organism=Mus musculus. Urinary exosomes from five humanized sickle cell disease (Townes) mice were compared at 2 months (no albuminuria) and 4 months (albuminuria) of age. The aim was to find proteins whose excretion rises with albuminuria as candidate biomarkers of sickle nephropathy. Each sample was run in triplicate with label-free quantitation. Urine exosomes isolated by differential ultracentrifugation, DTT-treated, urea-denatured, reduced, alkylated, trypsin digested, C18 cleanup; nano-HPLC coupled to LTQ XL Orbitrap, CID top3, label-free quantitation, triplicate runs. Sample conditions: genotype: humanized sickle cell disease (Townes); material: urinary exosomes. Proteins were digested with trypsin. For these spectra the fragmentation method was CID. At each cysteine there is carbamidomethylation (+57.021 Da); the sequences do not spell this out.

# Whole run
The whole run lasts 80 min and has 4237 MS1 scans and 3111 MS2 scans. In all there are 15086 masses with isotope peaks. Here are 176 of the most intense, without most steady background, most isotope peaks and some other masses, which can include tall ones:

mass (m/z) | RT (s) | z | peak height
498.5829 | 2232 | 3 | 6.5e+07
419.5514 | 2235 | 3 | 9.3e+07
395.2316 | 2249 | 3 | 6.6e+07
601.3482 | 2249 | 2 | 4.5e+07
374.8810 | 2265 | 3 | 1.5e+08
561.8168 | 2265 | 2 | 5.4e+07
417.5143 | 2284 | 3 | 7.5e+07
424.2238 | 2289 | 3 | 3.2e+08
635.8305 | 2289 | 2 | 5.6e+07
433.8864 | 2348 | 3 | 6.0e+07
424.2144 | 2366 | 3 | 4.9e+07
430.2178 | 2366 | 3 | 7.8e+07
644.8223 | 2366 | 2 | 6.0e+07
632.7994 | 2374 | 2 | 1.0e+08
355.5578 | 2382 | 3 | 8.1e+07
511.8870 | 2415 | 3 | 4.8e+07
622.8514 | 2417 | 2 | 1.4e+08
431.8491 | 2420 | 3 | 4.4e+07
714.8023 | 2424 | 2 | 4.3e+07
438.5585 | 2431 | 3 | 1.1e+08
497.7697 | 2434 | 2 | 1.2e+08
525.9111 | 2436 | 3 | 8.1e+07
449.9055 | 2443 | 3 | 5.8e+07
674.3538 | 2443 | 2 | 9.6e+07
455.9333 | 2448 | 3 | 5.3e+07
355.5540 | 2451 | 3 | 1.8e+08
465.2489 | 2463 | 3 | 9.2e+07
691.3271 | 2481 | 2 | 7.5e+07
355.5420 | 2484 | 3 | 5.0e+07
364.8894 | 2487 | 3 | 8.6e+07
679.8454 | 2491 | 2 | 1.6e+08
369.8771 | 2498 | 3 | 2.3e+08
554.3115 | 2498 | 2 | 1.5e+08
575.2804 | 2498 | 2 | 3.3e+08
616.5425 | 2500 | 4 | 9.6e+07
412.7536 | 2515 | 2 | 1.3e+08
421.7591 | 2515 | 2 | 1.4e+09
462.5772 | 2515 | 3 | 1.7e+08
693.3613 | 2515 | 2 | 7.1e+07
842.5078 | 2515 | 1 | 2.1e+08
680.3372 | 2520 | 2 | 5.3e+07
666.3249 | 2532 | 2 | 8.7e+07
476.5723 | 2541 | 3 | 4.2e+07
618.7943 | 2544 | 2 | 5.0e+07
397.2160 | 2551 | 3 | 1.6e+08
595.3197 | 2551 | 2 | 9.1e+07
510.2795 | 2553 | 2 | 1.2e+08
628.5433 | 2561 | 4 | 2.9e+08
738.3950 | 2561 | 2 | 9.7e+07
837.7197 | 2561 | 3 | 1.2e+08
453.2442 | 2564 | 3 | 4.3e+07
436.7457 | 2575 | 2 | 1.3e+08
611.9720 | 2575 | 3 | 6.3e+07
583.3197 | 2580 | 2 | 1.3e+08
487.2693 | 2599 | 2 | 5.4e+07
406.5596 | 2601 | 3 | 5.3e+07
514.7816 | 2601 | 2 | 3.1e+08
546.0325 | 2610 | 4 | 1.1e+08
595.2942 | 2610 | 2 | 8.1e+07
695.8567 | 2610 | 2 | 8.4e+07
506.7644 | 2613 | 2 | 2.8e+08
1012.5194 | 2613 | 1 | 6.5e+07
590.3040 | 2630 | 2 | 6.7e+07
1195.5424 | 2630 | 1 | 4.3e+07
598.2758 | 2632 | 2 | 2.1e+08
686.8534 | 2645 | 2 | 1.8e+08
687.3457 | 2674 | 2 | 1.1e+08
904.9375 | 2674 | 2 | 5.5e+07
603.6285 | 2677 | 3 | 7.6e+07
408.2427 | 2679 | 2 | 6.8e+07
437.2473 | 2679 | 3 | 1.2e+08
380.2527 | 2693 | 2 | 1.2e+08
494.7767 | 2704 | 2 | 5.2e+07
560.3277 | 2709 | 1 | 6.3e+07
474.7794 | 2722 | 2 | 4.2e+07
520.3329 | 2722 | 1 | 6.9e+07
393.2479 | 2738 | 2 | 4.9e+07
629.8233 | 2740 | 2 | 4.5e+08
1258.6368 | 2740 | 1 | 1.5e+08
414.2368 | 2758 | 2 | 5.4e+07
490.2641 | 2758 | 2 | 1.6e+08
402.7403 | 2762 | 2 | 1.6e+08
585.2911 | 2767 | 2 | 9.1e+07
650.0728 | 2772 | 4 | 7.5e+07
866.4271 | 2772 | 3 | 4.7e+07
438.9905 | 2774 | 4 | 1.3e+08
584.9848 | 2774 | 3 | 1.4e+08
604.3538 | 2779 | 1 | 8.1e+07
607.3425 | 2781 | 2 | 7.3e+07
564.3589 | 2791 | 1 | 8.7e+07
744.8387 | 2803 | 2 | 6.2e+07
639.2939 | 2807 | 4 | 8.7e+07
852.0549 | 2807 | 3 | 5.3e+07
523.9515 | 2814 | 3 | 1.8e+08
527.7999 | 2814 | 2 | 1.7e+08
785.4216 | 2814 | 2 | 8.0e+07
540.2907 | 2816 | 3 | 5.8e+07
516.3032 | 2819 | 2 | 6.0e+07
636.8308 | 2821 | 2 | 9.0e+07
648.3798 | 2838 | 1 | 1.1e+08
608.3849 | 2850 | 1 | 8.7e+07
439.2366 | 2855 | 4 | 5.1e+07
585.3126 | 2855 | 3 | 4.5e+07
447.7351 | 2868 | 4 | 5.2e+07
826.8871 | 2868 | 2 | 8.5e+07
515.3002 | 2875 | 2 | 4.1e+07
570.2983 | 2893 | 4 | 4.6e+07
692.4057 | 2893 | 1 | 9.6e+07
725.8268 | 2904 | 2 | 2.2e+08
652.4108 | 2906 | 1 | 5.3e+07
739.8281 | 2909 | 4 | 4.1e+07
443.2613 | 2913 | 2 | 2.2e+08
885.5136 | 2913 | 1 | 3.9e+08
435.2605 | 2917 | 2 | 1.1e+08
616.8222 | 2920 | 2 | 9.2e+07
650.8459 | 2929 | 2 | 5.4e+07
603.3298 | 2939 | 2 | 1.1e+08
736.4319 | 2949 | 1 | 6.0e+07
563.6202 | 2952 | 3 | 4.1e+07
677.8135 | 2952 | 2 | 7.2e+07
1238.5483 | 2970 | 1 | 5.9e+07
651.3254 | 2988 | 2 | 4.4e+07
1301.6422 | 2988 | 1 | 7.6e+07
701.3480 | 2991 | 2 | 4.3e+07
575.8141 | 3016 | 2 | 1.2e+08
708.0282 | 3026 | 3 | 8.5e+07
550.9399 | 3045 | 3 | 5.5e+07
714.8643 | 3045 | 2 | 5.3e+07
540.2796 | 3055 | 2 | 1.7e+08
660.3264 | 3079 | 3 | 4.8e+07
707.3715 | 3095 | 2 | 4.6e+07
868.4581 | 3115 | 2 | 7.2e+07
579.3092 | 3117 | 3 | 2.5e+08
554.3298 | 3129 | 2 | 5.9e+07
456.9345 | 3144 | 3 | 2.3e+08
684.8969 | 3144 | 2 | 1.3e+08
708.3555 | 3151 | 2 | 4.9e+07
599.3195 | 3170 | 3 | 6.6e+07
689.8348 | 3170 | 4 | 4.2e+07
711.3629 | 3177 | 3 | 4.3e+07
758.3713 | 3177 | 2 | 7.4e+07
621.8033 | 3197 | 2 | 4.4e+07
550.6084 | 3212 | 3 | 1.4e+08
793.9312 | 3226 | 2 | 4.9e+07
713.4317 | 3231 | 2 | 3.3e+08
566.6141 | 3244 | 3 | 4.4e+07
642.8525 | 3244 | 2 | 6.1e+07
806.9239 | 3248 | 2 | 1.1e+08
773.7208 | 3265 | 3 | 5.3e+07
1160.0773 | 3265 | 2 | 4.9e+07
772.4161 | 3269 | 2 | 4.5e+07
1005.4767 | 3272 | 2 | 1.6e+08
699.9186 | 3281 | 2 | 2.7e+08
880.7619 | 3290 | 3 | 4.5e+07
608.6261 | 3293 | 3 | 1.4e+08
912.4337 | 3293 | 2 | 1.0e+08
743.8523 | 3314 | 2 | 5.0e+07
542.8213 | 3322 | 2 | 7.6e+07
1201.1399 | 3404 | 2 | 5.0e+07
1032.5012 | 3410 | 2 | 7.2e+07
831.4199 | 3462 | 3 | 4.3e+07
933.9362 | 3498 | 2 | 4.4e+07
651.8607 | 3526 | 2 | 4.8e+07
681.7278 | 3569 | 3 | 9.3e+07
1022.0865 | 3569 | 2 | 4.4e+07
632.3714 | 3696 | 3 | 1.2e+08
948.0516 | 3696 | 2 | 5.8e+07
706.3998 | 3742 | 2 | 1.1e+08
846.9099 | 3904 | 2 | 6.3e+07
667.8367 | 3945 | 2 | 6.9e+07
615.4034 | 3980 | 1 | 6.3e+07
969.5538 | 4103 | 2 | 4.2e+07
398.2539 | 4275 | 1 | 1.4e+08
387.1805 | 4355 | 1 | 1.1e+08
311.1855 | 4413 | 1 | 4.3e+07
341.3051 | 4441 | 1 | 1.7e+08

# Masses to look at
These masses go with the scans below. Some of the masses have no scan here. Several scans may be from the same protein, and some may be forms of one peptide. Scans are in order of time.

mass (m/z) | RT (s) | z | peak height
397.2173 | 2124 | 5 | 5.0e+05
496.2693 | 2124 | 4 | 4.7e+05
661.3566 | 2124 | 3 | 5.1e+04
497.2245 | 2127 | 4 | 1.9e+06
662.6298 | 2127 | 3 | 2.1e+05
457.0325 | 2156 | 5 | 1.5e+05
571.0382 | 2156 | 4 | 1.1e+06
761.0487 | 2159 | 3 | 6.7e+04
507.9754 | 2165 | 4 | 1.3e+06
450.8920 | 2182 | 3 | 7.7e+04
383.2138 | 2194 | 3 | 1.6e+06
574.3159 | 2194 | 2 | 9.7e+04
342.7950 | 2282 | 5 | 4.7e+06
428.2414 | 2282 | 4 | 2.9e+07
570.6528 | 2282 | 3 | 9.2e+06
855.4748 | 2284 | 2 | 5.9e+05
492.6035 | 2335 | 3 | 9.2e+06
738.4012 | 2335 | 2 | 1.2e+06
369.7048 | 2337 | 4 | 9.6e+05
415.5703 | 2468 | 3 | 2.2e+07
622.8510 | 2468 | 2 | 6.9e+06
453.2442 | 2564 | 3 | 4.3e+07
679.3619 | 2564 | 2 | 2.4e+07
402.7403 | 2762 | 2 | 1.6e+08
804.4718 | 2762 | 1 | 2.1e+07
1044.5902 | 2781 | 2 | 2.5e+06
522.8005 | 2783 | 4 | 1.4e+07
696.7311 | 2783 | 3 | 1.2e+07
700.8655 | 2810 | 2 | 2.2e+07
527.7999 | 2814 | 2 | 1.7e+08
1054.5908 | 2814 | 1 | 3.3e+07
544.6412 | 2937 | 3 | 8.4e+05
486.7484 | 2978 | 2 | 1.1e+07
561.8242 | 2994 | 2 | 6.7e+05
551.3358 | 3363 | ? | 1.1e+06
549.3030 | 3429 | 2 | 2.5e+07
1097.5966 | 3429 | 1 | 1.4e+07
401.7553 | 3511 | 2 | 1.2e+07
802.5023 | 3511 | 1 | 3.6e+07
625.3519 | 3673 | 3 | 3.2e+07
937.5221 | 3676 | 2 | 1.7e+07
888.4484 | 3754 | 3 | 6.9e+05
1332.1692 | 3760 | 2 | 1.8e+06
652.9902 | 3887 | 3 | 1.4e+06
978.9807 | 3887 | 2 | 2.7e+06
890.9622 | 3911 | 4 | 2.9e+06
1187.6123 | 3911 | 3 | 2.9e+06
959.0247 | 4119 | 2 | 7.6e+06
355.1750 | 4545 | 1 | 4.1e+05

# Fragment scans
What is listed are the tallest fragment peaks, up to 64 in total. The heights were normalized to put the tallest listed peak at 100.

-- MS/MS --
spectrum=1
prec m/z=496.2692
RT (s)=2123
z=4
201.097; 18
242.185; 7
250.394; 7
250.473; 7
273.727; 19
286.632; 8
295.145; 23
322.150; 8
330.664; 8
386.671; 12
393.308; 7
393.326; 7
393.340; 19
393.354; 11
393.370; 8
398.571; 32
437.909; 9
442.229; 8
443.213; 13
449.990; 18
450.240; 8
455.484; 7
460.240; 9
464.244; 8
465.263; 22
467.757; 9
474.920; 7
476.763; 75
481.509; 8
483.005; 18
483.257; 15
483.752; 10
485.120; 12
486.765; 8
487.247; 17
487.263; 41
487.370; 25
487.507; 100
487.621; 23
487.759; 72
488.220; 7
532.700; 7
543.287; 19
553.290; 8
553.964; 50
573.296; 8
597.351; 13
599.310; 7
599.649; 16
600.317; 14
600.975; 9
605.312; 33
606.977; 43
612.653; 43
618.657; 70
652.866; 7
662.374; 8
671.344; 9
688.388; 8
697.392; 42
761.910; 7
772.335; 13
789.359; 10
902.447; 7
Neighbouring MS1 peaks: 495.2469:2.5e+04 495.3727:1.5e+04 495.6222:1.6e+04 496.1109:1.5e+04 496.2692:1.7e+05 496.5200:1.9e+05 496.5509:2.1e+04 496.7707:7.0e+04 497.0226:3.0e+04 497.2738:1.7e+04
Interpretation: KGHHEAELKPLAQSHATK
Probability correct: 99%
Protein: Myoglobin (MB, P68082, Equus caballus), a common contaminant
Peaks accounted for: 543.287 -> y5, 671.344 -> y6, 476.763 -> y9(2+), 597.351 -> y11(2+), 398.571 -> y11(3+), 697.392 -> y13(2+), 465.263 -> y13(3+), 761.910 -> y14(2+), 553.964 -> y15(3+), 599.649 -> y16(3+), 449.990 -> y16(4+), 618.657 -> y17(3+), 464.244 -> y17(4+), 460.240 -> b4, 295.145 -> b5(2+), 330.664 -> b6(2+), 789.359 -> b7, 902.447 -> b8, 437.909 -> b12(3+), 612.653 -> b17(3+), 467.757 -> y9-H2O(2+), 652.866 -> y12-H2O(2+), 688.388 -> y13-H2O(2+), 442.229 -> b4-H2O, 443.213 -> b4-NH3, 286.632 -> b5-NH3(2+), 322.150 -> b6-NH3(2+), 772.335 -> b7-NH3, 386.671 -> b7-NH3(2+), 242.185 -> internal-LK, 450.240 -> y16(4+) 13C

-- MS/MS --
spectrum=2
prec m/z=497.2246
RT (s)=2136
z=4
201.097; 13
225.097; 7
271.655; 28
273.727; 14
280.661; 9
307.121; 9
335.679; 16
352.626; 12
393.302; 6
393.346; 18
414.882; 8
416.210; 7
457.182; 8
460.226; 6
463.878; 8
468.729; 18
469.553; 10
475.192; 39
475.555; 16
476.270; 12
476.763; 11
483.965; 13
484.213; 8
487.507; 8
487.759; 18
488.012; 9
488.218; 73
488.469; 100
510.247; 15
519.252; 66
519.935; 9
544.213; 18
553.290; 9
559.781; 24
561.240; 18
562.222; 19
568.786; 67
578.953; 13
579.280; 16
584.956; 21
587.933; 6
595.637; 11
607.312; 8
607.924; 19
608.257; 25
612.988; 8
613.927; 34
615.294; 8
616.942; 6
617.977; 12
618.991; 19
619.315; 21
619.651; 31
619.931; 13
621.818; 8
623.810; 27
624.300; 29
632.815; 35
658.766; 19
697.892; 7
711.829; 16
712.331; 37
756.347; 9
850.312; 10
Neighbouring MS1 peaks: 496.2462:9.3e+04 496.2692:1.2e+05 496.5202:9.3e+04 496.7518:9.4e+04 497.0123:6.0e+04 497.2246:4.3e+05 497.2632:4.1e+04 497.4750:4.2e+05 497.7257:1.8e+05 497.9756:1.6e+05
Interpretation: HSSYSCQVTHEGHTVEK
Probability correct: 99%
Protein: Ig lambda-1 chain C region (P01843)
Peaks accounted for: 476.270 -> y4, 335.679 -> y6(2+), 468.729 -> y8(2+), 519.252 -> y9(2+), 568.786 -> y10(2+), 632.815 -> y11(2+), 475.555 -> y12(3+), 756.347 -> y13(2+), 587.933 -> y15(3+), 616.942 -> y16(3+), 225.097 -> b2, 475.192 -> b4, 562.222 -> b5, 850.312 -> b7, 658.766 -> b11(2+), 613.927 -> b16(3+), 510.247 -> y9-H2O(2+), 559.781 -> y10-H2O(2+), 623.810 -> y11-H2O(2+), 624.300 -> y11-NH3(2+), 457.182 -> b4-H2O, 544.213 -> b5-H2O, 352.626 -> b6-H2O(2+)

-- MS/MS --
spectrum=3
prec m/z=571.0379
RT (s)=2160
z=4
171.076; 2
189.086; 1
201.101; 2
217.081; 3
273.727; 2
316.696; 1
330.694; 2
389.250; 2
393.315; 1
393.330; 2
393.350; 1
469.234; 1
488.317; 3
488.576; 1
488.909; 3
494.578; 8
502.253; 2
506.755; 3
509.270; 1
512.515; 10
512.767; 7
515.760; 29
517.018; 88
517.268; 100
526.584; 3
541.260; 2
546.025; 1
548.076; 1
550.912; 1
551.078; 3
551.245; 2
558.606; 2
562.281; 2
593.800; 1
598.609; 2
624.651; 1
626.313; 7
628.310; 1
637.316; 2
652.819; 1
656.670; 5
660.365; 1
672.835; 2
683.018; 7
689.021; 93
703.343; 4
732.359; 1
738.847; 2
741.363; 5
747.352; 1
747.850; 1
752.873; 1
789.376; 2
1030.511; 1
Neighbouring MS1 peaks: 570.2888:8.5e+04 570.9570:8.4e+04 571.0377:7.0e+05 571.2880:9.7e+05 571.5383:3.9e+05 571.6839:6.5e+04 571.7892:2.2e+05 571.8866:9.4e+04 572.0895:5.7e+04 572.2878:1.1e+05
Interpretation: TDPPKTHVTHHPGSEGDVTLR
Probability correct: 90%
Protein: H-2 class I histocompatibility antigen, Q10 alpha chain (H2-Q10, P01898)
Peaks accounted for: 389.250 -> y3, 488.317 -> y4, 660.365 -> y6, 1030.511 -> y10, 515.760 -> y10(2+), 652.819 -> y12(2+), 752.873 -> y14(2+), 502.253 -> y14(3+), 656.670 -> y18(3+), 689.021 -> y19(3+), 517.018 -> y19(4+), 217.081 -> b2, 626.313 -> b11(2+), 703.343 -> b13(2+), 469.234 -> b13(3+), 541.260 -> b15(3+), 598.609 -> b17(3+), 506.755 -> y10-H2O(2+), 189.086 -> a2, 517.268 -> y19(4+) 13C

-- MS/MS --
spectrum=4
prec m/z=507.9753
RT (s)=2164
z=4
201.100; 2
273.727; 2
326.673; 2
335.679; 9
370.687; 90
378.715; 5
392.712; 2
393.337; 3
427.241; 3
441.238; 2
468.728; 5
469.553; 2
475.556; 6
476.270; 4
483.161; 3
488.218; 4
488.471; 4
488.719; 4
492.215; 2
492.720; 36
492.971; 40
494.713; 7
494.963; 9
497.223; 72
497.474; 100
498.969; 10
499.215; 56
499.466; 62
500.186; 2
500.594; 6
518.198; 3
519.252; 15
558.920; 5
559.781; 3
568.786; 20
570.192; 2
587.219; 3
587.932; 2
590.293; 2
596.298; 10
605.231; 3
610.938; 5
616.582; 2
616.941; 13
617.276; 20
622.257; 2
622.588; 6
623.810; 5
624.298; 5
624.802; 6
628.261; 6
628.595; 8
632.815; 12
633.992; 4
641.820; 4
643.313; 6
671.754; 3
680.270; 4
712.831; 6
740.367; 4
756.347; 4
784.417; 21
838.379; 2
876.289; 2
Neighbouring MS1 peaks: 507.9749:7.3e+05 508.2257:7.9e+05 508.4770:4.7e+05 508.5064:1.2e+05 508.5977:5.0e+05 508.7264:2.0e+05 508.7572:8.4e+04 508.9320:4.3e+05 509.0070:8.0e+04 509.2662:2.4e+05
Compared with scan 2, the neutral mass is about 43.00 Da heavier. The peaks in common include that scan's y8(2+), y9(2+), y10(2+), y11(2+), y12(3+), y13(2+), y15(3+) and y16(3+). Shifted by that mass, divided by the ion's charge: that scan's b4 to 518.198, b5 to 605.231, b11(2+) to 680.270, b16(3+) to 628.261.
Interpretation: (+43.01)-HSSYSCQVTHEGHTVEK
Probability correct: 70%
Protein: Ig lambda-1 chain C region (P01843), if the peptide is right
Peaks accounted for: 476.270 -> y4, 335.679 -> y6(2+), 468.728 -> y8(2+), 519.252 -> y9(2+), 568.786 -> y10(2+), 632.815 -> y11(2+), 712.831 -> y12(2+), 475.556 -> y12(3+), 756.347 -> y13(2+), 558.920 -> y14(3+), 587.932 -> y15(3+), 616.941 -> y16(3+), 518.198 -> b4, 605.231 -> b5, 680.270 -> b11(2+), 628.261 -> b16(3+), 596.298 -> y5-NH3, 326.673 -> y6-H2O(2+), 559.781 -> y10-H2O(2+), 623.810 -> y11-H2O(2+), 624.298 -> y11-NH3(2+), 500.186 -> b4-H2O, 587.219 -> b5-H2O, 876.289 -> b7-NH3, 671.754 -> b11-NH3(2+), 617.276 -> y16(3+) 13C, 624.802 -> y11-NH3(2+) 13C, 628.595 -> b16(3+) 13C

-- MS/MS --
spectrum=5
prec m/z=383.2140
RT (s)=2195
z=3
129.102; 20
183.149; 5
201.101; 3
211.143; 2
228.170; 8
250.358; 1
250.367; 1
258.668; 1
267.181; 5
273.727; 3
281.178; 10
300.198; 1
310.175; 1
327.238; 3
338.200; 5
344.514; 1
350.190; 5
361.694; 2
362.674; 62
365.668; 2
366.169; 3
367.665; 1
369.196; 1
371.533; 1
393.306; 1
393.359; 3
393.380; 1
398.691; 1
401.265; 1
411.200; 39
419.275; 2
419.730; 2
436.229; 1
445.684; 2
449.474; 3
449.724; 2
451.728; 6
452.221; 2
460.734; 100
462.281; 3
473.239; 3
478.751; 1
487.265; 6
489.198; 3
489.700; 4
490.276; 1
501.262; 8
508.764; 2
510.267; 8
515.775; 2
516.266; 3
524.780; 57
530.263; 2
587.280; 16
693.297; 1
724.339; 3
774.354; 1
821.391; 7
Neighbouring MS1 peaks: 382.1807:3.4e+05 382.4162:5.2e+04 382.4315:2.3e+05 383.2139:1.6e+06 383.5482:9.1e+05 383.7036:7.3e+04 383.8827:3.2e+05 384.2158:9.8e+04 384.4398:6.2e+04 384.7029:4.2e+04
Interpretation: VKVPHNYYK
Probability correct: 99%
Protein: Mucin-2 (Fcgbpl1, E9PVG8)
Peaks accounted for: 310.175 -> y2, 473.239 -> y3, 587.280 -> y4, 724.339 -> y5, 362.674 -> y5(2+), 821.391 -> y6, 411.200 -> y6(2+), 460.734 -> y7(2+), 524.780 -> y8(2+), 350.190 -> y8(3+), 228.170 -> b2, 327.238 -> b3, 281.178 -> b5(2+), 338.200 -> b6(2+), 419.730 -> b7(2+), 501.262 -> b8(2+), 129.102 -> y1-H2O, 452.221 -> y7-NH3(2+), 516.266 -> y8-NH3(2+), 211.143 -> b2-NH3, 462.281 -> internal-KVPH

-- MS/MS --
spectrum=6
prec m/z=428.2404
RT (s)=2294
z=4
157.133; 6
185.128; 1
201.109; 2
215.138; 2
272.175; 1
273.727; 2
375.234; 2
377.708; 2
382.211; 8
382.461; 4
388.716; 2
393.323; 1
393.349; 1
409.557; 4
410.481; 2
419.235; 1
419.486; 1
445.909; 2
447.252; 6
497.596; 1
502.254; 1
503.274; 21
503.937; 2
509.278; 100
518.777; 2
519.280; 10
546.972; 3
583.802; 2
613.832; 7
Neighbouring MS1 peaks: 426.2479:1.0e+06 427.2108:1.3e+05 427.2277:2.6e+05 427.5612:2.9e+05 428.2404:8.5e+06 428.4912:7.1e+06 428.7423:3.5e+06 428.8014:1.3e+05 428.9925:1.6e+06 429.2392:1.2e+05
Interpretation: AIWIANKHTGKDTVR
Probability correct: 90%
Protein: Pro-epidermal growth factor (Egf, P01132)
Peaks accounted for: 375.234 -> y3, 388.716 -> y7(2+), 613.832 -> y11(2+), 409.557 -> y11(3+), 447.252 -> y12(3+), 509.278 -> y13(3+), 382.211 -> y13(4+), 546.972 -> y14(3+), 410.481 -> y14(4+), 185.128 -> b2, 445.909 -> b12(3+), 157.133 -> a2, 382.461 -> y13(4+) 13C

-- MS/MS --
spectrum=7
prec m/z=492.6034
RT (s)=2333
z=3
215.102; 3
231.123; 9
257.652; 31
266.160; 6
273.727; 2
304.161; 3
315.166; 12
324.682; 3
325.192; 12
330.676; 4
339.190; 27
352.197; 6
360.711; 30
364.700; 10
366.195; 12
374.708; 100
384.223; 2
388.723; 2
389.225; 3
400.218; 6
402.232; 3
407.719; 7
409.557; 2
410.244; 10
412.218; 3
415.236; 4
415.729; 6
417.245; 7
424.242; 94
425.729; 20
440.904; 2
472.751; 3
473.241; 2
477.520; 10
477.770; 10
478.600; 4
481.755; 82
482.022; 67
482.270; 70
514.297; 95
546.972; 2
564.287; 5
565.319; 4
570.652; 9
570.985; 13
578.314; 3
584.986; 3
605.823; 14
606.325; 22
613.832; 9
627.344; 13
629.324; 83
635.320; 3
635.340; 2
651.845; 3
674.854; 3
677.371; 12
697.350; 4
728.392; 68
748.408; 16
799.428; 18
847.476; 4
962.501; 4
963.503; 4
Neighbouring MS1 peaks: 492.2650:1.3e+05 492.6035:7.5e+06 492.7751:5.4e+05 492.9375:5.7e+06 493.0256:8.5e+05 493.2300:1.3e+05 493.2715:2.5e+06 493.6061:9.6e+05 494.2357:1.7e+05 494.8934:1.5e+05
Interpretation: KHPSNIAVDPIER
Probability correct: 99%
Protein: Pro-epidermal growth factor (Egf, P01132)
Peaks accounted for: 304.161 -> y2, 417.245 -> y3, 514.297 -> y4, 257.652 -> y4(2+), 629.324 -> y5, 315.166 -> y5(2+), 728.392 -> y6, 364.700 -> y6(2+), 799.428 -> y7, 400.218 -> y7(2+), 605.823 -> y11(2+), 266.160 -> b2, 564.287 -> b5, 677.371 -> b6, 339.190 -> b6(2+), 748.408 -> b7, 374.708 -> b7(2+), 847.476 -> b8, 424.242 -> b8(2+), 962.501 -> b9, 481.755 -> b9(2+), 330.676 -> b6-NH3(2+), 366.195 -> b7-NH3(2+), 415.236 -> b8-H2O(2+), 415.729 -> b8-NH3(2+), 472.751 -> b9-H2O(2+), 473.241 -> b9-NH3(2+), 578.314 -> b11-NH3(2+), 215.102 -> internal-VD, 412.218 -> internal-PSNI, 963.503 -> b9 13C

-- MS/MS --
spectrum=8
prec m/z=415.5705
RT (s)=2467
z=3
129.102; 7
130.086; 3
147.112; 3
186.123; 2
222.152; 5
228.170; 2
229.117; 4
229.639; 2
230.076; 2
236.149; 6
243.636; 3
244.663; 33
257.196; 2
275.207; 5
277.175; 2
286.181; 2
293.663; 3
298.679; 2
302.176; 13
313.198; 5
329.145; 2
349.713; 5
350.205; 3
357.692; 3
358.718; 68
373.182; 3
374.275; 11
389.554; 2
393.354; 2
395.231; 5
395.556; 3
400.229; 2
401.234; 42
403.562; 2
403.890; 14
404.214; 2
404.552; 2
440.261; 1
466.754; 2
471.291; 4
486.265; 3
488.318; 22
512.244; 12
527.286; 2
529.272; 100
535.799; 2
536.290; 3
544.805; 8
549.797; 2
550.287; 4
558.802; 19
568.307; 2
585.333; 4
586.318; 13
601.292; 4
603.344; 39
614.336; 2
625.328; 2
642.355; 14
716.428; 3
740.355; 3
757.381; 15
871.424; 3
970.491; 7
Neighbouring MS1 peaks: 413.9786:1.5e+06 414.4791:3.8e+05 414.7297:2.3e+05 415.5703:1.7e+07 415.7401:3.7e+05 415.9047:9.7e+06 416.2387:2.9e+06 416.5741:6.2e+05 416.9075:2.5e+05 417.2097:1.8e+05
Interpretation: (+43.01)-LRSEIDNVKK
Probability correct: 90%
Protein: Keratin, type II cytoskeletal 1 (KRT1, P04264, Homo sapiens) (or a close relative), a common contaminant
Peaks accounted for: 147.112 -> y1, 275.207 -> y2, 374.275 -> y3, 488.318 -> y4, 244.663 -> y4(2+), 603.344 -> y5, 302.176 -> y5(2+), 716.428 -> y6, 358.718 -> y6(2+), 466.754 -> y8(2+), 544.805 -> y9(2+), 313.198 -> b2, 400.229 -> b3, 529.272 -> b4, 642.355 -> b5, 757.381 -> b6, 871.424 -> b7, 970.491 -> b8, 549.797 -> b9(2+), 130.086 -> y1-NH3, 257.196 -> y2-H2O, 471.291 -> y4-NH3, 236.149 -> y4-NH3(2+), 585.333 -> y5-H2O, 586.318 -> y5-NH3, 293.663 -> y5-NH3(2+), 349.713 -> y6-H2O(2+), 350.205 -> y6-NH3(2+), 535.799 -> y9-H2O(2+), 536.290 -> y9-NH3(2+), 512.244 -> b4-NH3, 625.328 -> b5-NH3, 740.355 -> b6-NH3, 129.102 -> a1, 228.170 -> internal-VK, 229.117 -> internal-ID, 230.076 -> internal-DN, 329.145 -> internal-DNV, 373.182 -> internal-RSE, 486.265 -> internal-RSEI

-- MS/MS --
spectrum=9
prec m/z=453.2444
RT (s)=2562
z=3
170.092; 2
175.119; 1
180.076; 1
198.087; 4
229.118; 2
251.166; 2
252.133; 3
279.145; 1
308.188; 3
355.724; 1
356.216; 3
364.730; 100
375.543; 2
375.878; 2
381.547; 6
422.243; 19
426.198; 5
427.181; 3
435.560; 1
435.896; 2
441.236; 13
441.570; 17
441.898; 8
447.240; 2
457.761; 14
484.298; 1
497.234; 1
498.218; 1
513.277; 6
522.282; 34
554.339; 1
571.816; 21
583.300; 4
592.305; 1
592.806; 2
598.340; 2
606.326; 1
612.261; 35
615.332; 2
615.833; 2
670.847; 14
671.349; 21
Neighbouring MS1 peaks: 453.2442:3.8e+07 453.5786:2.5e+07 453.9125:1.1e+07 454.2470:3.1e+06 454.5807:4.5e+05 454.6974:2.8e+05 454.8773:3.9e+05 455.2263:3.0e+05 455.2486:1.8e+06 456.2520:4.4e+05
Interpretation: QSVEADINGLRR
Probability correct: 99%
Protein: Keratin, type I cytoskeletal 10 (KRT10, P13645, Homo sapiens) (or a close relative), a common contaminant
Peaks accounted for: 175.119 -> y1, 251.166 -> y4(2+), 308.188 -> y5(2+), 364.730 -> y6(2+), 422.243 -> y7(2+), 457.761 -> y8(2+), 522.282 -> y9(2+), 571.816 -> y10(2+), 381.547 -> y10(3+), 615.332 -> y11(2+), 592.305 -> b11(2+), 484.298 -> y4-NH3, 598.340 -> y5-NH3, 356.216 -> y6-NH3(2+), 513.277 -> y9-H2O(2+), 606.326 -> y11-H2O(2+), 198.087 -> b2-H2O, 426.198 -> b4-H2O, 427.181 -> b4-NH3, 497.234 -> b5-H2O, 498.218 -> b5-NH3, 612.261 -> b6-H2O, 583.300 -> b11-H2O(2+), 447.240 -> precursor-H2O(3+), 229.118 -> internal-VE, 615.833 -> y11(2+) 13C

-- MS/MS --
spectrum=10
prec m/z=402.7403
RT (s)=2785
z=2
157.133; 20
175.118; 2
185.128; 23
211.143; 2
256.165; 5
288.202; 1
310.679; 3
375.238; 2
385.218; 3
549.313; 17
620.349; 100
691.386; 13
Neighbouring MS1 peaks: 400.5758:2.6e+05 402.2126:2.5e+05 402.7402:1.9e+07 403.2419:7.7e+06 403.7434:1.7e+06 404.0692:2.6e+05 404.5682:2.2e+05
Interpretation: IAAFNIR
Probability correct: 99%
Protein: Deoxyribonuclease-1 (Dnase1, P49183)
Peaks accounted for: 175.118 -> y1, 288.202 -> y2, 549.313 -> y4, 620.349 -> y5, 310.679 -> y5(2+), 691.386 -> y6, 185.128 -> b2, 256.165 -> b3, 385.218 -> b4-H2O, 157.133 -> a2

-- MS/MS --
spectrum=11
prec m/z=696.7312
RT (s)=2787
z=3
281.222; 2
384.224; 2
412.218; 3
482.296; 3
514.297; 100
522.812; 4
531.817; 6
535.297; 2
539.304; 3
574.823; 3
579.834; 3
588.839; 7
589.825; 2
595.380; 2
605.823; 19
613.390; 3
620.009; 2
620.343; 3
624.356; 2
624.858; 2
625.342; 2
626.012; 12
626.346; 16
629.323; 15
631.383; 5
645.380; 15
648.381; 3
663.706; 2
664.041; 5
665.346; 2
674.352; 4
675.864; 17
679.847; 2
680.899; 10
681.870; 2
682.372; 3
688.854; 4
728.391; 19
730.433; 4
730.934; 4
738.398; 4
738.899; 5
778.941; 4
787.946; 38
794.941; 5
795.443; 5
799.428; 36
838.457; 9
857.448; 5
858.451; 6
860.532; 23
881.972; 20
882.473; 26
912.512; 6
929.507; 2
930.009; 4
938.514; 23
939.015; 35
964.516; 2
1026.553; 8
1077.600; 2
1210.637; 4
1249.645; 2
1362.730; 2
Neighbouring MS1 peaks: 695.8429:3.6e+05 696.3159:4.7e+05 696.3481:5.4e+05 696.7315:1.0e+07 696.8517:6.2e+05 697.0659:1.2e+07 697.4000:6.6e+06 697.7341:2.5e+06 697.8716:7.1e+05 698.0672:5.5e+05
Against scan 7, this peptide measures about 612.38 Da heavier. Recurring here: that scan's y4, y5, y6, y7 and y11(2+). Shifted by that mass, divided by the ion's charge: scan 7's b6(2+) to 645.380 (b12(2+) here), b7(2+) to 680.899 (b13(2+) here), b8(2+) to 730.433 (b14(2+) here), b9(2+) to 787.946 (b15(2+) here).
Interpretation: VLLSSLKHPSNIAVDPIER
Probability correct: 99%
Protein: Pro-epidermal growth factor (Egf, P01132)
Peaks accounted for: 514.297 -> y4, 629.323 -> y5, 728.391 -> y6, 799.428 -> y7, 912.512 -> y8, 1026.553 -> y9, 1210.637 -> y11, 605.823 -> y11(2+), 674.352 -> y12(2+), 738.398 -> y13(2+), 794.941 -> y14(2+), 838.457 -> y15(2+), 881.972 -> y16(2+), 938.514 -> y17(2+), 626.012 -> y17(3+), 663.706 -> y18(3+), 613.390 -> b6, 531.817 -> b10(2+), 588.839 -> b11(2+), 645.380 -> b12(2+), 680.899 -> b13(2+), 730.433 -> b14(2+), 787.946 -> b15(2+), 665.346 -> y12-H2O(2+), 929.507 -> y17-H2O(2+), 930.009 -> y17-NH3(2+), 482.296 -> b5-H2O, 595.380 -> b6-H2O, 860.532 -> b8-H2O, 522.812 -> b10-H2O(2+), 579.834 -> b11-H2O(2+), 778.941 -> b15-H2O(2+), 412.218 -> internal-PSNI, 626.346 -> y17(3+) 13C, 664.041 -> y18(3+) 13C, 730.934 -> b14(2+) 13C, 738.899 -> y13(2+) 13C, 795.443 -> y14(2+) 13C, 882.473 -> y16(2+) 13C, 939.015 -> y17(2+) 13C

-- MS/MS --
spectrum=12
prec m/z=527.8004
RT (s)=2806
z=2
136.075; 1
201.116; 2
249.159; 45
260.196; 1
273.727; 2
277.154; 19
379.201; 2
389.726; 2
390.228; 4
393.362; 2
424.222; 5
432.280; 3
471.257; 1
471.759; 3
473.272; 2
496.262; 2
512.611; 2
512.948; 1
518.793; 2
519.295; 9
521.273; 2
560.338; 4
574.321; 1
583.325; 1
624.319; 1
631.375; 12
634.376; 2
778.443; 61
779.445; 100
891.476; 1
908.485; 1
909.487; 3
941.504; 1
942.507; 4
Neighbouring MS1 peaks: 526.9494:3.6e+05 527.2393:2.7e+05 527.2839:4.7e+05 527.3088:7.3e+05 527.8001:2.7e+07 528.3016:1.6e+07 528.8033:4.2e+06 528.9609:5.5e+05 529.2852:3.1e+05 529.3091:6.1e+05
Interpretation: IYFAQTALK
Probability correct: 99%
Protein: Pro-epidermal growth factor (Egf, P01132)
Peaks accounted for: 260.196 -> y2, 432.280 -> y4, 560.338 -> y5, 631.375 -> y6, 778.443 -> y7, 389.726 -> y7(2+), 941.504 -> y8, 471.257 -> y8(2+), 277.154 -> b2, 424.222 -> b3, 908.485 -> b8, 249.159 -> a2, 518.793 -> precursor-H2O(2+), 136.075 -> imm. Y

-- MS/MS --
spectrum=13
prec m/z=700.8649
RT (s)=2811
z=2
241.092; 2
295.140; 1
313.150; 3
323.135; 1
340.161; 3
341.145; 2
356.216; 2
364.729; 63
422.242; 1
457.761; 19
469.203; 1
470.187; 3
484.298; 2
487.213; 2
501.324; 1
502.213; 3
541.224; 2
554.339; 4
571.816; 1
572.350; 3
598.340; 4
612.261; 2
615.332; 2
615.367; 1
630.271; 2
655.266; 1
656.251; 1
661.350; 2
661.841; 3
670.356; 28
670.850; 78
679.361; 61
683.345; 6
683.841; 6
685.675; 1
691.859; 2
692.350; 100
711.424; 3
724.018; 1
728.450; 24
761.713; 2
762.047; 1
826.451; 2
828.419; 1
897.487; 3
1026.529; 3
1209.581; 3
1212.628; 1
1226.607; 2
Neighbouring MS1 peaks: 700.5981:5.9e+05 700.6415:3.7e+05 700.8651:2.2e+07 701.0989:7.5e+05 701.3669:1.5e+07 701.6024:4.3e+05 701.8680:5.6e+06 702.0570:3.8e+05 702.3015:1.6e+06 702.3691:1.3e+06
Relative to scan 9, the neutral mass is about 43.00 Da heavier. The peaks in common include scan 9's y6(2+), y7(2+), y8(2+), y10(2+) and y11(2+).
Interpretation: (+43.01)-QSVEADINGLRR
Probability correct: 70%
Protein: Keratin, type I cytoskeletal 10 (KRT10, P13645, Homo sapiens) (or a close relative), a common contaminant, if the peptide is right
Peaks accounted for: 501.324 -> y4, 615.367 -> y5, 728.450 -> y6, 364.729 -> y6(2+), 422.242 -> y7(2+), 457.761 -> y8(2+), 571.816 -> y10(2+), 615.332 -> y11(2+), 487.213 -> b4, 1226.607 -> b11, 484.298 -> y4-NH3, 598.340 -> y5-NH3, 711.424 -> y6-NH3, 356.216 -> y6-NH3(2+), 826.451 -> y7-NH3, 897.487 -> y8-NH3, 1026.529 -> y9-NH3, 1212.628 -> y11-NH3, 241.092 -> b2-H2O, 340.161 -> b3-H2O, 341.145 -> b3-NH3, 469.203 -> b4-H2O, 470.187 -> b4-NH3, 541.224 -> b5-NH3, 655.266 -> b6-H2O, 656.251 -> b6-NH3, 1209.581 -> b11-NH3, 691.859 -> precursor-H2O(2+), 692.350 -> precursor-NH3(2+)

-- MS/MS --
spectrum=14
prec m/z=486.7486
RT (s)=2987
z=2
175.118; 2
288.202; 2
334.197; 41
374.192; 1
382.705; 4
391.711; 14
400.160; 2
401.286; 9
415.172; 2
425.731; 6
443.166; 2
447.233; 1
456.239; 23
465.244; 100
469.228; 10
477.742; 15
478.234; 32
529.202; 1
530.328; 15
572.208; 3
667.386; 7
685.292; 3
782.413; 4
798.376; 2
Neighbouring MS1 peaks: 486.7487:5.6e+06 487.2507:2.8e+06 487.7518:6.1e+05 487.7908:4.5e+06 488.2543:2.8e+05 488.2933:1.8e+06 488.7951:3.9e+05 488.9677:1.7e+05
Interpretation: (+43.01)-FDHLEIR
Probability correct: 65%
Close rivals: (+43.01)-FDHELIR - 20%
Protein: Neuropilin and tolloid-like protein 2 (Neto2, Q8BNJ6), if the peptide is right
Peaks accounted for (best match): 175.118 -> y1, 288.202 -> y2, 530.328 -> y4, 667.386 -> y5, 334.197 -> y5(2+), 782.413 -> y6, 391.711 -> y6(2+), 443.166 -> b3, 685.292 -> b5, 798.376 -> b6, 382.705 -> y6-H2O(2+), 415.172 -> a3, 477.742 -> precursor-H2O(2+), 478.234 -> precursor-NH3(2+)

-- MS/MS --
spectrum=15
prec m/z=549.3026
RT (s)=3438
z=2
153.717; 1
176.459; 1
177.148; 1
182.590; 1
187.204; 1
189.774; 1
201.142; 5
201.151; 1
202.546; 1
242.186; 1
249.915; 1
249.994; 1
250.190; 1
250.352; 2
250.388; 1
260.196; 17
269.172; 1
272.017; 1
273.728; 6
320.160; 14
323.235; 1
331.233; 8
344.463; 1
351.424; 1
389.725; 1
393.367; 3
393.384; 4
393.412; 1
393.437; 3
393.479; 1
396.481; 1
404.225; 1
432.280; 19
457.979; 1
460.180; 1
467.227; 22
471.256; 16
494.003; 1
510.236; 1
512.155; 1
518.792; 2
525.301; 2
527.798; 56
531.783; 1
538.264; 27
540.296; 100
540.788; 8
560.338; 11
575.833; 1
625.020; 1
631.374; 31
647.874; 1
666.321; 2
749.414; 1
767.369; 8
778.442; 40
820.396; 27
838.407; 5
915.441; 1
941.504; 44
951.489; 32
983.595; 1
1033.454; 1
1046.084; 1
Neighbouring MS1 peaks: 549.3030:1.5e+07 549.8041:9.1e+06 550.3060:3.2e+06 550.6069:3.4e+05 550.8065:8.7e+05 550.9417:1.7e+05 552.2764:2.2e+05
Relative to scan 12, the neutral mass is about 43.00 Da heavier. Shared peaks include that scan's y2, y4, y5, y6, y7, y7(2+), y8 and y8(2+). Moved by the same mass: scan 12's b2 to 320.160, b3 to 467.227, b8 to 951.489.
Interpretation: (+43.01)-IYFAQTALK
Probability correct: 90%
Protein: Pro-epidermal growth factor (Egf, P01132)
Peaks accounted for: 260.196 -> y2, 331.233 -> y3, 432.280 -> y4, 560.338 -> y5, 631.374 -> y6, 778.442 -> y7, 389.725 -> y7(2+), 941.504 -> y8, 471.256 -> y8(2+), 320.160 -> b2, 467.227 -> b3, 538.264 -> b4, 666.321 -> b5, 767.369 -> b6, 838.407 -> b7, 951.489 -> b8, 242.186 -> y2-H2O, 820.396 -> b7-H2O, 540.296 -> precursor-H2O(2+), 540.788 -> precursor-NH3(2+), 510.236 -> internal-YFAQ

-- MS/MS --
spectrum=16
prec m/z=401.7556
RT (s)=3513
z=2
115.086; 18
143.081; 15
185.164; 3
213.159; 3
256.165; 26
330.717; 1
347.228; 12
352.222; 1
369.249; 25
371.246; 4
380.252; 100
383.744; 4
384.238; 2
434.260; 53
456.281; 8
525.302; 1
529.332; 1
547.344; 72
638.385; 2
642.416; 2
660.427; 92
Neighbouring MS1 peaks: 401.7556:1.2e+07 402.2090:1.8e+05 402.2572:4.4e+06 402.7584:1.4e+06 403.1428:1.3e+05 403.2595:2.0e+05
Interpretation: (+43.01)-VLLSSLK
Probability correct: 85%
Protein: Pro-epidermal growth factor (Egf, P01132) (or a close relative)
Peaks accounted for: 347.228 -> y3, 434.260 -> y4, 547.344 -> y5, 660.427 -> y6, 330.717 -> y6(2+), 143.081 -> b1, 256.165 -> b2, 369.249 -> b3, 456.281 -> b4, 529.332 -> y5-H2O, 642.416 -> y6-H2O, 525.302 -> b5-H2O, 638.385 -> b6-H2O, 115.086 -> a1

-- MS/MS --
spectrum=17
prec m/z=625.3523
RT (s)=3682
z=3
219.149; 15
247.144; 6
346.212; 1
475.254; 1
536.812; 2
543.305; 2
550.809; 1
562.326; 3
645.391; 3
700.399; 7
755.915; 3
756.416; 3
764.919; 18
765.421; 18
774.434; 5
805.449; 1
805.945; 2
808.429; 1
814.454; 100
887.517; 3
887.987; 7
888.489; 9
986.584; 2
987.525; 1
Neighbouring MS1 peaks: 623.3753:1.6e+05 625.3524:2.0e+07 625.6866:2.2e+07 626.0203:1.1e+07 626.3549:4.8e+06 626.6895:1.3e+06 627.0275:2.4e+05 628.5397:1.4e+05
Interpretation: VFVEYIHVLENSLALK
Probability correct: 99%
Protein: Major urinary protein 20 (Mup20, Q5FW60)
Peaks accounted for: 645.391 -> y6, 774.434 -> y7, 887.517 -> y8, 986.584 -> y9, 562.326 -> y10(2+), 700.399 -> y12(2+), 764.919 -> y13(2+), 814.454 -> y14(2+), 543.305 -> y14(3+), 887.987 -> y15(2+), 247.144 -> b2, 346.212 -> b3, 475.254 -> b4, 987.525 -> b8, 550.809 -> b9(2+), 756.416 -> y7-H2O, 755.915 -> y13-H2O(2+), 805.449 -> y14-H2O(2+), 805.945 -> y14-NH3(2+), 219.149 -> a2, 765.421 -> y13(2+) 13C, 888.489 -> y15(2+) 13C

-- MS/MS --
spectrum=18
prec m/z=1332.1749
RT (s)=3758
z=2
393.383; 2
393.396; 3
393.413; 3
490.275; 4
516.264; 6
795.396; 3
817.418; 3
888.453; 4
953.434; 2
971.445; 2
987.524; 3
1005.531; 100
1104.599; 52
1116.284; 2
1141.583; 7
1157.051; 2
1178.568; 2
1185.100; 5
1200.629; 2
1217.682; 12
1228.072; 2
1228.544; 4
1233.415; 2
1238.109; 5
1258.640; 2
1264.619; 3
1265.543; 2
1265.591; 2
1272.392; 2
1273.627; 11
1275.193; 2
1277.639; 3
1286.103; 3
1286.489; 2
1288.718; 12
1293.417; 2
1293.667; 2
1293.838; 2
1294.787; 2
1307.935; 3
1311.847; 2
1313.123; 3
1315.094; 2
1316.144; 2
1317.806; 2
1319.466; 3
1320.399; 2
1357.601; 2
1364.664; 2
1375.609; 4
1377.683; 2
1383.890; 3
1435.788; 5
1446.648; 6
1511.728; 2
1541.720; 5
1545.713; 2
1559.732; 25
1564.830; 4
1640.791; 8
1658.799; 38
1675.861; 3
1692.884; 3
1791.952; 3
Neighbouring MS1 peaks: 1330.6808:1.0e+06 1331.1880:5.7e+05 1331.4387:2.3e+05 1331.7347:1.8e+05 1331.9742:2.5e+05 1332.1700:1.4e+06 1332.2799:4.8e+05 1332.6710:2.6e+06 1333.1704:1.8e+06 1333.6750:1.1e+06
Interpretation: FFSPYTEVQEFAIVPLHAAPTEAV
Probability correct: 99%
Protein: Deoxyribonuclease-1 (Dnase1, P49183)
Peaks accounted for: 516.264 -> y5, 795.396 -> y8, 1005.531 -> y10, 1104.599 -> y11, 1217.682 -> y12, 1288.718 -> y13, 1435.788 -> y14, 1564.830 -> y15, 1692.884 -> y16, 1791.952 -> y17, 1141.583 -> y21(2+), 1185.100 -> y22(2+), 1258.640 -> y23(2+), 971.445 -> b8, 1228.544 -> b10, 1375.609 -> b11, 1446.648 -> b12, 1559.732 -> b13, 1658.799 -> b14, 1238.109 -> b22(2+), 1273.627 -> b23(2+), 987.524 -> y10-H2O, 1675.861 -> y16-NH3, 953.434 -> b8-H2O, 1357.601 -> b11-H2O, 1541.720 -> b13-H2O, 1640.791 -> b14-H2O, 1264.619 -> b23-H2O(2+), 490.275 -> internal-PLHAA

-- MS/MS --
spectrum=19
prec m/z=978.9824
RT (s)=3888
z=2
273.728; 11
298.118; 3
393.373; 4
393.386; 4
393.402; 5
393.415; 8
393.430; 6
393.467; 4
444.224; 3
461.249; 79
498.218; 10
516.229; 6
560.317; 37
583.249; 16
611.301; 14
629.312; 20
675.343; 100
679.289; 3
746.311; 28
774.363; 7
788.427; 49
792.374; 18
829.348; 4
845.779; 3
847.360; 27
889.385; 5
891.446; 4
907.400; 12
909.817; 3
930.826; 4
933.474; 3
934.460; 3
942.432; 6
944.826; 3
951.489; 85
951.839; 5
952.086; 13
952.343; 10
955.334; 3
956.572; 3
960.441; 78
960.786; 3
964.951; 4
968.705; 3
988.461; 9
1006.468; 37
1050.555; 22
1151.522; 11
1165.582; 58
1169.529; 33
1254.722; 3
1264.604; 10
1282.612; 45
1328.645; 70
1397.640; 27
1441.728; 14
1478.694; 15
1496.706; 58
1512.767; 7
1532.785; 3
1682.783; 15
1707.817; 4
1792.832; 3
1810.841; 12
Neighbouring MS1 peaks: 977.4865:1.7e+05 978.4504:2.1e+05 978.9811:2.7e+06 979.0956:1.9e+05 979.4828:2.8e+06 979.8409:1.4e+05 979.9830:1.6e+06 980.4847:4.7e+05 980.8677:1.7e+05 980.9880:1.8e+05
Interpretation: SEIDALYDVYLDVWQK
Probability correct: 99%
Protein: Deoxyribonuclease-1 (Dnase1, P49183)
Peaks accounted for: 461.249 -> y3, 560.317 -> y4, 675.343 -> y5, 788.427 -> y6, 951.489 -> y7, 1050.555 -> y8, 1165.582 -> y9, 1328.645 -> y10, 1441.728 -> y11, 1512.767 -> y12, 516.229 -> b5, 629.312 -> b6, 792.374 -> b7, 907.400 -> b8, 1006.468 -> b9, 1169.529 -> b10, 1282.612 -> b11, 1397.640 -> b12, 1496.706 -> b13, 1682.783 -> b14, 1810.841 -> b15, 444.224 -> y3-NH3, 933.474 -> y7-H2O, 934.460 -> y7-NH3, 498.218 -> b5-H2O, 611.301 -> b6-H2O, 774.363 -> b7-H2O, 889.385 -> b8-H2O, 988.461 -> b9-H2O, 1151.522 -> b10-H2O, 1264.604 -> b11-H2O, 1478.694 -> b13-H2O, 1792.832 -> b15-H2O

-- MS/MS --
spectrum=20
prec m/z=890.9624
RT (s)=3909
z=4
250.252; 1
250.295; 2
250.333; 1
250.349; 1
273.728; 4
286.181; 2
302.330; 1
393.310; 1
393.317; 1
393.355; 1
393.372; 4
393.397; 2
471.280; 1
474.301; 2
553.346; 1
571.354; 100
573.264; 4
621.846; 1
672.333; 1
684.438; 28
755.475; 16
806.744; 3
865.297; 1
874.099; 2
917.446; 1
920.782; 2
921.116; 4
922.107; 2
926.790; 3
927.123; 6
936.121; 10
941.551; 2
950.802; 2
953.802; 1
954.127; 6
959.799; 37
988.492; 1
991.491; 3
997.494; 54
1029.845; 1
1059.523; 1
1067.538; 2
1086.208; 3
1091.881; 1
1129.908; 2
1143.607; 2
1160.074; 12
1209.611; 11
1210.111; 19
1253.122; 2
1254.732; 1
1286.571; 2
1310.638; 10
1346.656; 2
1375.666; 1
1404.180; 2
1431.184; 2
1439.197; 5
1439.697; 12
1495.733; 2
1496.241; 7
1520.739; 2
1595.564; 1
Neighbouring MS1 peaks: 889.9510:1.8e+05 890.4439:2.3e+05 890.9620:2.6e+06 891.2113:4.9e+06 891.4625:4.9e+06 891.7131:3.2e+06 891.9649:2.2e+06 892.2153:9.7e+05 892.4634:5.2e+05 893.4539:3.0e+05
Interpretation: LIQNDVGHPFSLAVFEDHLWVSDWAIPSVIR
Probability correct: 90%
Protein: Pro-epidermal growth factor (Egf, P01132)
Peaks accounted for: 474.301 -> y4, 571.354 -> y5, 286.181 -> y5(2+), 684.438 -> y6, 755.475 -> y7, 941.551 -> y8, 471.280 -> y8(2+), 1143.607 -> y10, 621.846 -> y11(2+), 1160.074 -> b20(2+), 1209.611 -> b21(2+), 806.744 -> b21(3+), 1253.122 -> b22(2+), 1310.638 -> b23(2+), 874.099 -> b23(3+), 936.121 -> b24(3+), 1439.197 -> b25(2+), 959.799 -> b25(3+), 1495.733 -> b26(2+), 997.494 -> b26(3+), 1029.845 -> b27(3+), 1091.881 -> b29(3+), 553.346 -> y5-H2O, 1210.111 -> b21(2+) 13C, 1439.697 -> b25(2+) 13C, 1496.241 -> b26(2+) 13C

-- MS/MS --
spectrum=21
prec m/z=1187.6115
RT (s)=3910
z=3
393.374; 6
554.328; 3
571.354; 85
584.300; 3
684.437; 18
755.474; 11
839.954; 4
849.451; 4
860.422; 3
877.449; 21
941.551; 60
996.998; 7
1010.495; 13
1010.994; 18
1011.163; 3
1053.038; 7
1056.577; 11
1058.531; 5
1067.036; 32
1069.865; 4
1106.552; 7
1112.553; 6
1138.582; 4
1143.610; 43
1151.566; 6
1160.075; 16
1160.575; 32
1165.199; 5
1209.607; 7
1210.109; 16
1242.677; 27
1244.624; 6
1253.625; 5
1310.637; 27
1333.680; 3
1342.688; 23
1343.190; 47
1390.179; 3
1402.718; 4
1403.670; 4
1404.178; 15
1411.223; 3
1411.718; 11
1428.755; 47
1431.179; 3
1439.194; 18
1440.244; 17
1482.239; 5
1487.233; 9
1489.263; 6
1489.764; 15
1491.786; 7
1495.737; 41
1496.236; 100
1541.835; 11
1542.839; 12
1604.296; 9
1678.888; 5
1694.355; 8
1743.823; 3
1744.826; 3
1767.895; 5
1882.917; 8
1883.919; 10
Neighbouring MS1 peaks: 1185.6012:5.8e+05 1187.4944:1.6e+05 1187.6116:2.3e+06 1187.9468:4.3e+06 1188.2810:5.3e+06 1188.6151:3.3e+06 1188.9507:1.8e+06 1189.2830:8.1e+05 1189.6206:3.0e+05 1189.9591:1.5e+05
The same neutral mass as scan 20, at another charge and at about the same time. The peaks in common include scan 20's b23(2+), b25(2+), b26(2+), y5, y6, y7, y8 and y10.
Interpretation: LIQNDVGHPFSLAVFEDHLWVSDWAIPSVIR
Probability correct: 99%
Protein: Pro-epidermal growth factor (Egf, P01132)
Peaks accounted for: 571.354 -> y5, 684.437 -> y6, 755.474 -> y7, 941.551 -> y8, 1056.577 -> y9, 1143.610 -> y10, 1242.677 -> y11, 1428.755 -> y12, 1541.835 -> y13, 1678.888 -> y14, 839.954 -> y14(2+), 1342.688 -> y23(2+), 1411.223 -> y24(2+), 1489.263 -> y26(2+), 584.300 -> b5, 877.449 -> b8, 1491.786 -> b14, 1767.895 -> b16, 1882.917 -> b17, 1010.495 -> b18(2+), 1067.036 -> b19(2+), 1160.075 -> b20(2+), 1209.607 -> b21(2+), 1310.637 -> b23(2+), 1403.670 -> b24(2+), 1439.194 -> b25(2+), 1495.737 -> b26(2+), 554.328 -> y5-NH3, 1411.718 -> y12-NH3, 1333.680 -> y23-H2O(2+), 1402.718 -> y24-NH3(2+), 860.422 -> b8-NH3, 1058.531 -> b19-NH3(2+), 1151.566 -> b20-NH3(2+), 1487.233 -> b26-NH3(2+), 849.451 -> a8, 1010.994 -> b18(2+) 13C, 1160.575 -> b20(2+) 13C, 1210.109 -> b21(2+) 13C, 1343.190 -> y23(2+) 13C, 1489.764 -> y26(2+) 13C, 1496.236 -> b26(2+) 13C, 1542.839 -> y13 13C, 1883.919 -> b17 13C

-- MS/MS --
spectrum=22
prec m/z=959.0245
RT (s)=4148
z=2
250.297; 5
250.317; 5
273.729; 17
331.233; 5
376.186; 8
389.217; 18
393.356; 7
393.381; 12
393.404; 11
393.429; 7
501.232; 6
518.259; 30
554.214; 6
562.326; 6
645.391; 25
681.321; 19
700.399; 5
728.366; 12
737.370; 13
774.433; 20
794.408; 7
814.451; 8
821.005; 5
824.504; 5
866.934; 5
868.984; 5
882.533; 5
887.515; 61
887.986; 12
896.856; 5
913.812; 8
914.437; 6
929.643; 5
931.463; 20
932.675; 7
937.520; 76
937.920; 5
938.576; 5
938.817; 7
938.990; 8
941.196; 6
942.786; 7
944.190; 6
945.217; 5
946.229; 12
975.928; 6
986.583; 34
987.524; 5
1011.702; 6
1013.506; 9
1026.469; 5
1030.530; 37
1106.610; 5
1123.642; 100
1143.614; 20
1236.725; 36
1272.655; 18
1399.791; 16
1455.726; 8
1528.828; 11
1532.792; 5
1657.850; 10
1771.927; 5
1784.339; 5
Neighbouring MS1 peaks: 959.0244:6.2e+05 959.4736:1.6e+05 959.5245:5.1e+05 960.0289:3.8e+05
Relative to scan 17, this peptide measures about 43.00 Da heavier. Shared peaks include that scan's y6, y7, y8, y9, y10(2+), y12(2+), y14(2+) and y15(2+). Moved by the same mass: that scan's b3 to 389.217, b4 to 518.259, b8 to 1030.530.
Interpretation: (+43.01)-VFVEYIHVLENSLALK
Probability correct: 80%
Protein: Major urinary protein 20 (Mup20, Q5FW60), if the peptide is right
Peaks accounted for: 331.233 -> y3, 645.391 -> y6, 774.433 -> y7, 887.515 -> y8, 986.583 -> y9, 1123.642 -> y10, 562.326 -> y10(2+), 1236.725 -> y11, 1399.791 -> y12, 700.399 -> y12(2+), 1528.828 -> y13, 814.451 -> y14(2+), 887.986 -> y15(2+), 389.217 -> b3, 518.259 -> b4, 681.321 -> b5, 794.408 -> b6, 931.463 -> b7, 1030.530 -> b8, 1143.614 -> b9, 1272.655 -> b10, 737.370 -> b12(2+), 1657.850 -> b14, 1106.610 -> y10-NH3, 1455.726 -> b12-H2O, 728.366 -> b12-H2O(2+), 376.186 -> internal-FVE

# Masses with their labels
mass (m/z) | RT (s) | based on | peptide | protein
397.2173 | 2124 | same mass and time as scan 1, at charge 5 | KGHHEAELKPLAQSHATK | MB of Equus caballus, a contaminant
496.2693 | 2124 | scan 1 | KGHHEAELKPLAQSHATK | MB of Equus caballus, a contaminant
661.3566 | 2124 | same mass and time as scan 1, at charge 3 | KGHHEAELKPLAQSHATK | MB of Equus caballus, a contaminant
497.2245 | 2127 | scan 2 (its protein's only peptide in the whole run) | HSSYSCQVTHEGHTVEK | Ig lambda-1 chain C region (P01843) (rests on one peptide)
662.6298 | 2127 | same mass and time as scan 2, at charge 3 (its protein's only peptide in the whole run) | HSSYSCQVTHEGHTVEK | Ig lambda-1 chain C region (P01843) (rests on one peptide)
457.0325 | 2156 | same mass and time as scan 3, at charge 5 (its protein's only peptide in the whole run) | TDPPKTHVTHHPGSEGDVTLR | H2-Q10 (rests on one peptide)
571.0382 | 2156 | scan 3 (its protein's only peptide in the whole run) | TDPPKTHVTHHPGSEGDVTLR | H2-Q10 (rests on one peptide)
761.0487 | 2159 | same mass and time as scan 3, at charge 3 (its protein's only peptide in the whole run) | TDPPKTHVTHHPGSEGDVTLR | H2-Q10 (rests on one peptide)
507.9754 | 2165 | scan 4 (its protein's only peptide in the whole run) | (+43.01)-HSSYSCQVTHEGHTVEK (uncertain) | Ig lambda-1 chain C region (P01843), if the peptide is right (rests on one peptide)
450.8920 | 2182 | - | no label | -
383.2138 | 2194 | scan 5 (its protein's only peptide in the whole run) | VKVPHNYYK | Fcgbpl1 (rests on one peptide)
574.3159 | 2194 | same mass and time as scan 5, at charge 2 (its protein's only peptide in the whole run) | VKVPHNYYK | Fcgbpl1 (rests on one peptide)
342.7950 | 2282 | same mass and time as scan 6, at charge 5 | AIWIANKHTGKDTVR | Egf
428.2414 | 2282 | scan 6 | AIWIANKHTGKDTVR | Egf
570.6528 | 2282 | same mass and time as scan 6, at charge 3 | AIWIANKHTGKDTVR | Egf
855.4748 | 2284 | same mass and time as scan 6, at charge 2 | AIWIANKHTGKDTVR | Egf
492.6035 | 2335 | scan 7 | KHPSNIAVDPIER | Egf
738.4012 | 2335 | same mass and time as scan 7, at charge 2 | KHPSNIAVDPIER | Egf
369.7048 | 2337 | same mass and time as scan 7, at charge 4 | KHPSNIAVDPIER | Egf
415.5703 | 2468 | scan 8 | (+43.01)-LRSEIDNVKK | KRT1 of Homo sapiens (or a close relative), a contaminant
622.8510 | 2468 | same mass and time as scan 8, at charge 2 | (+43.01)-LRSEIDNVKK | KRT1 of Homo sapiens (or a close relative), a contaminant
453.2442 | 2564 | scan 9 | QSVEADINGLRR | KRT10 of Homo sapiens (or a close relative), a contaminant
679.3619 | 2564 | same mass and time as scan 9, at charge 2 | QSVEADINGLRR | KRT10 of Homo sapiens (or a close relative), a contaminant
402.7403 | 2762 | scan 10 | IAAFNIR | Dnase1
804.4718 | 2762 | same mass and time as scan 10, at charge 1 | IAAFNIR | Dnase1
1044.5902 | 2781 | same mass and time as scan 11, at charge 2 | VLLSSLKHPSNIAVDPIER | Egf
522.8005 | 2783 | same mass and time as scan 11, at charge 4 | VLLSSLKHPSNIAVDPIER | Egf
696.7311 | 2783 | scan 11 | VLLSSLKHPSNIAVDPIER | Egf
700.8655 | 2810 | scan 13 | (+43.01)-QSVEADINGLRR (uncertain) | KRT10 of Homo sapiens (or a close relative), a contaminant, if the peptide is right
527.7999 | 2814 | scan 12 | IYFAQTALK | Egf
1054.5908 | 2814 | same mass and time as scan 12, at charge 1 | IYFAQTALK | Egf
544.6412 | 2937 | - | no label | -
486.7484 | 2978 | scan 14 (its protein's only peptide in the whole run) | (+43.01)-FDHLEIR (uncertain) | Neto2, if the peptide is right (rests on one peptide)
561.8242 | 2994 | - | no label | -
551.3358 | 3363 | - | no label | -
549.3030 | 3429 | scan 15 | (+43.01)-IYFAQTALK | Egf
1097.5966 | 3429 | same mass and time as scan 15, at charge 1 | (+43.01)-IYFAQTALK | Egf
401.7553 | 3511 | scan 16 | (+43.01)-VLLSSLK | Egf (or a close relative)
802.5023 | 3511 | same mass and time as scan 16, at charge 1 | (+43.01)-VLLSSLK | Egf (or a close relative)
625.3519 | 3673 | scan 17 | VFVEYIHVLENSLALK | Mup20
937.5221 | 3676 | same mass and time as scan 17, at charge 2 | VFVEYIHVLENSLALK | Mup20
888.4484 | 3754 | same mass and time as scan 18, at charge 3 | FFSPYTEVQEFAIVPLHAAPTEAV | Dnase1
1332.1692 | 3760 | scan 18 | FFSPYTEVQEFAIVPLHAAPTEAV | Dnase1
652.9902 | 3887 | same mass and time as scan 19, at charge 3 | SEIDALYDVYLDVWQK | Dnase1
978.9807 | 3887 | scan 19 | SEIDALYDVYLDVWQK | Dnase1
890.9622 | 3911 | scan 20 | LIQNDVGHPFSLAVFEDHLWVSDWAIPSVIR | Egf
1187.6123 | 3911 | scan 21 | LIQNDVGHPFSLAVFEDHLWVSDWAIPSVIR | Egf
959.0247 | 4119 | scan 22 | (+43.01)-VFVEYIHVLENSLALK (uncertain) | Mup20, if the peptide is right
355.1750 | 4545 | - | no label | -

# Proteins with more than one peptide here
- Scans 6, 7, 11, 12, 15, 16, 20 and 21: 6 peptides of Pro-epidermal growth factor (Egf, P01132). These scans cover residues 159-177, 274-288, 532-540 and 685-715 of its 1217 residues. 1 of the peptides could also come from a close relative.
- Scans 10, 18 and 19: 3 peptides of Deoxyribonuclease-1 (Dnase1, P49183). These scans cover residues 25-31 and 140-179 of its 284 residues.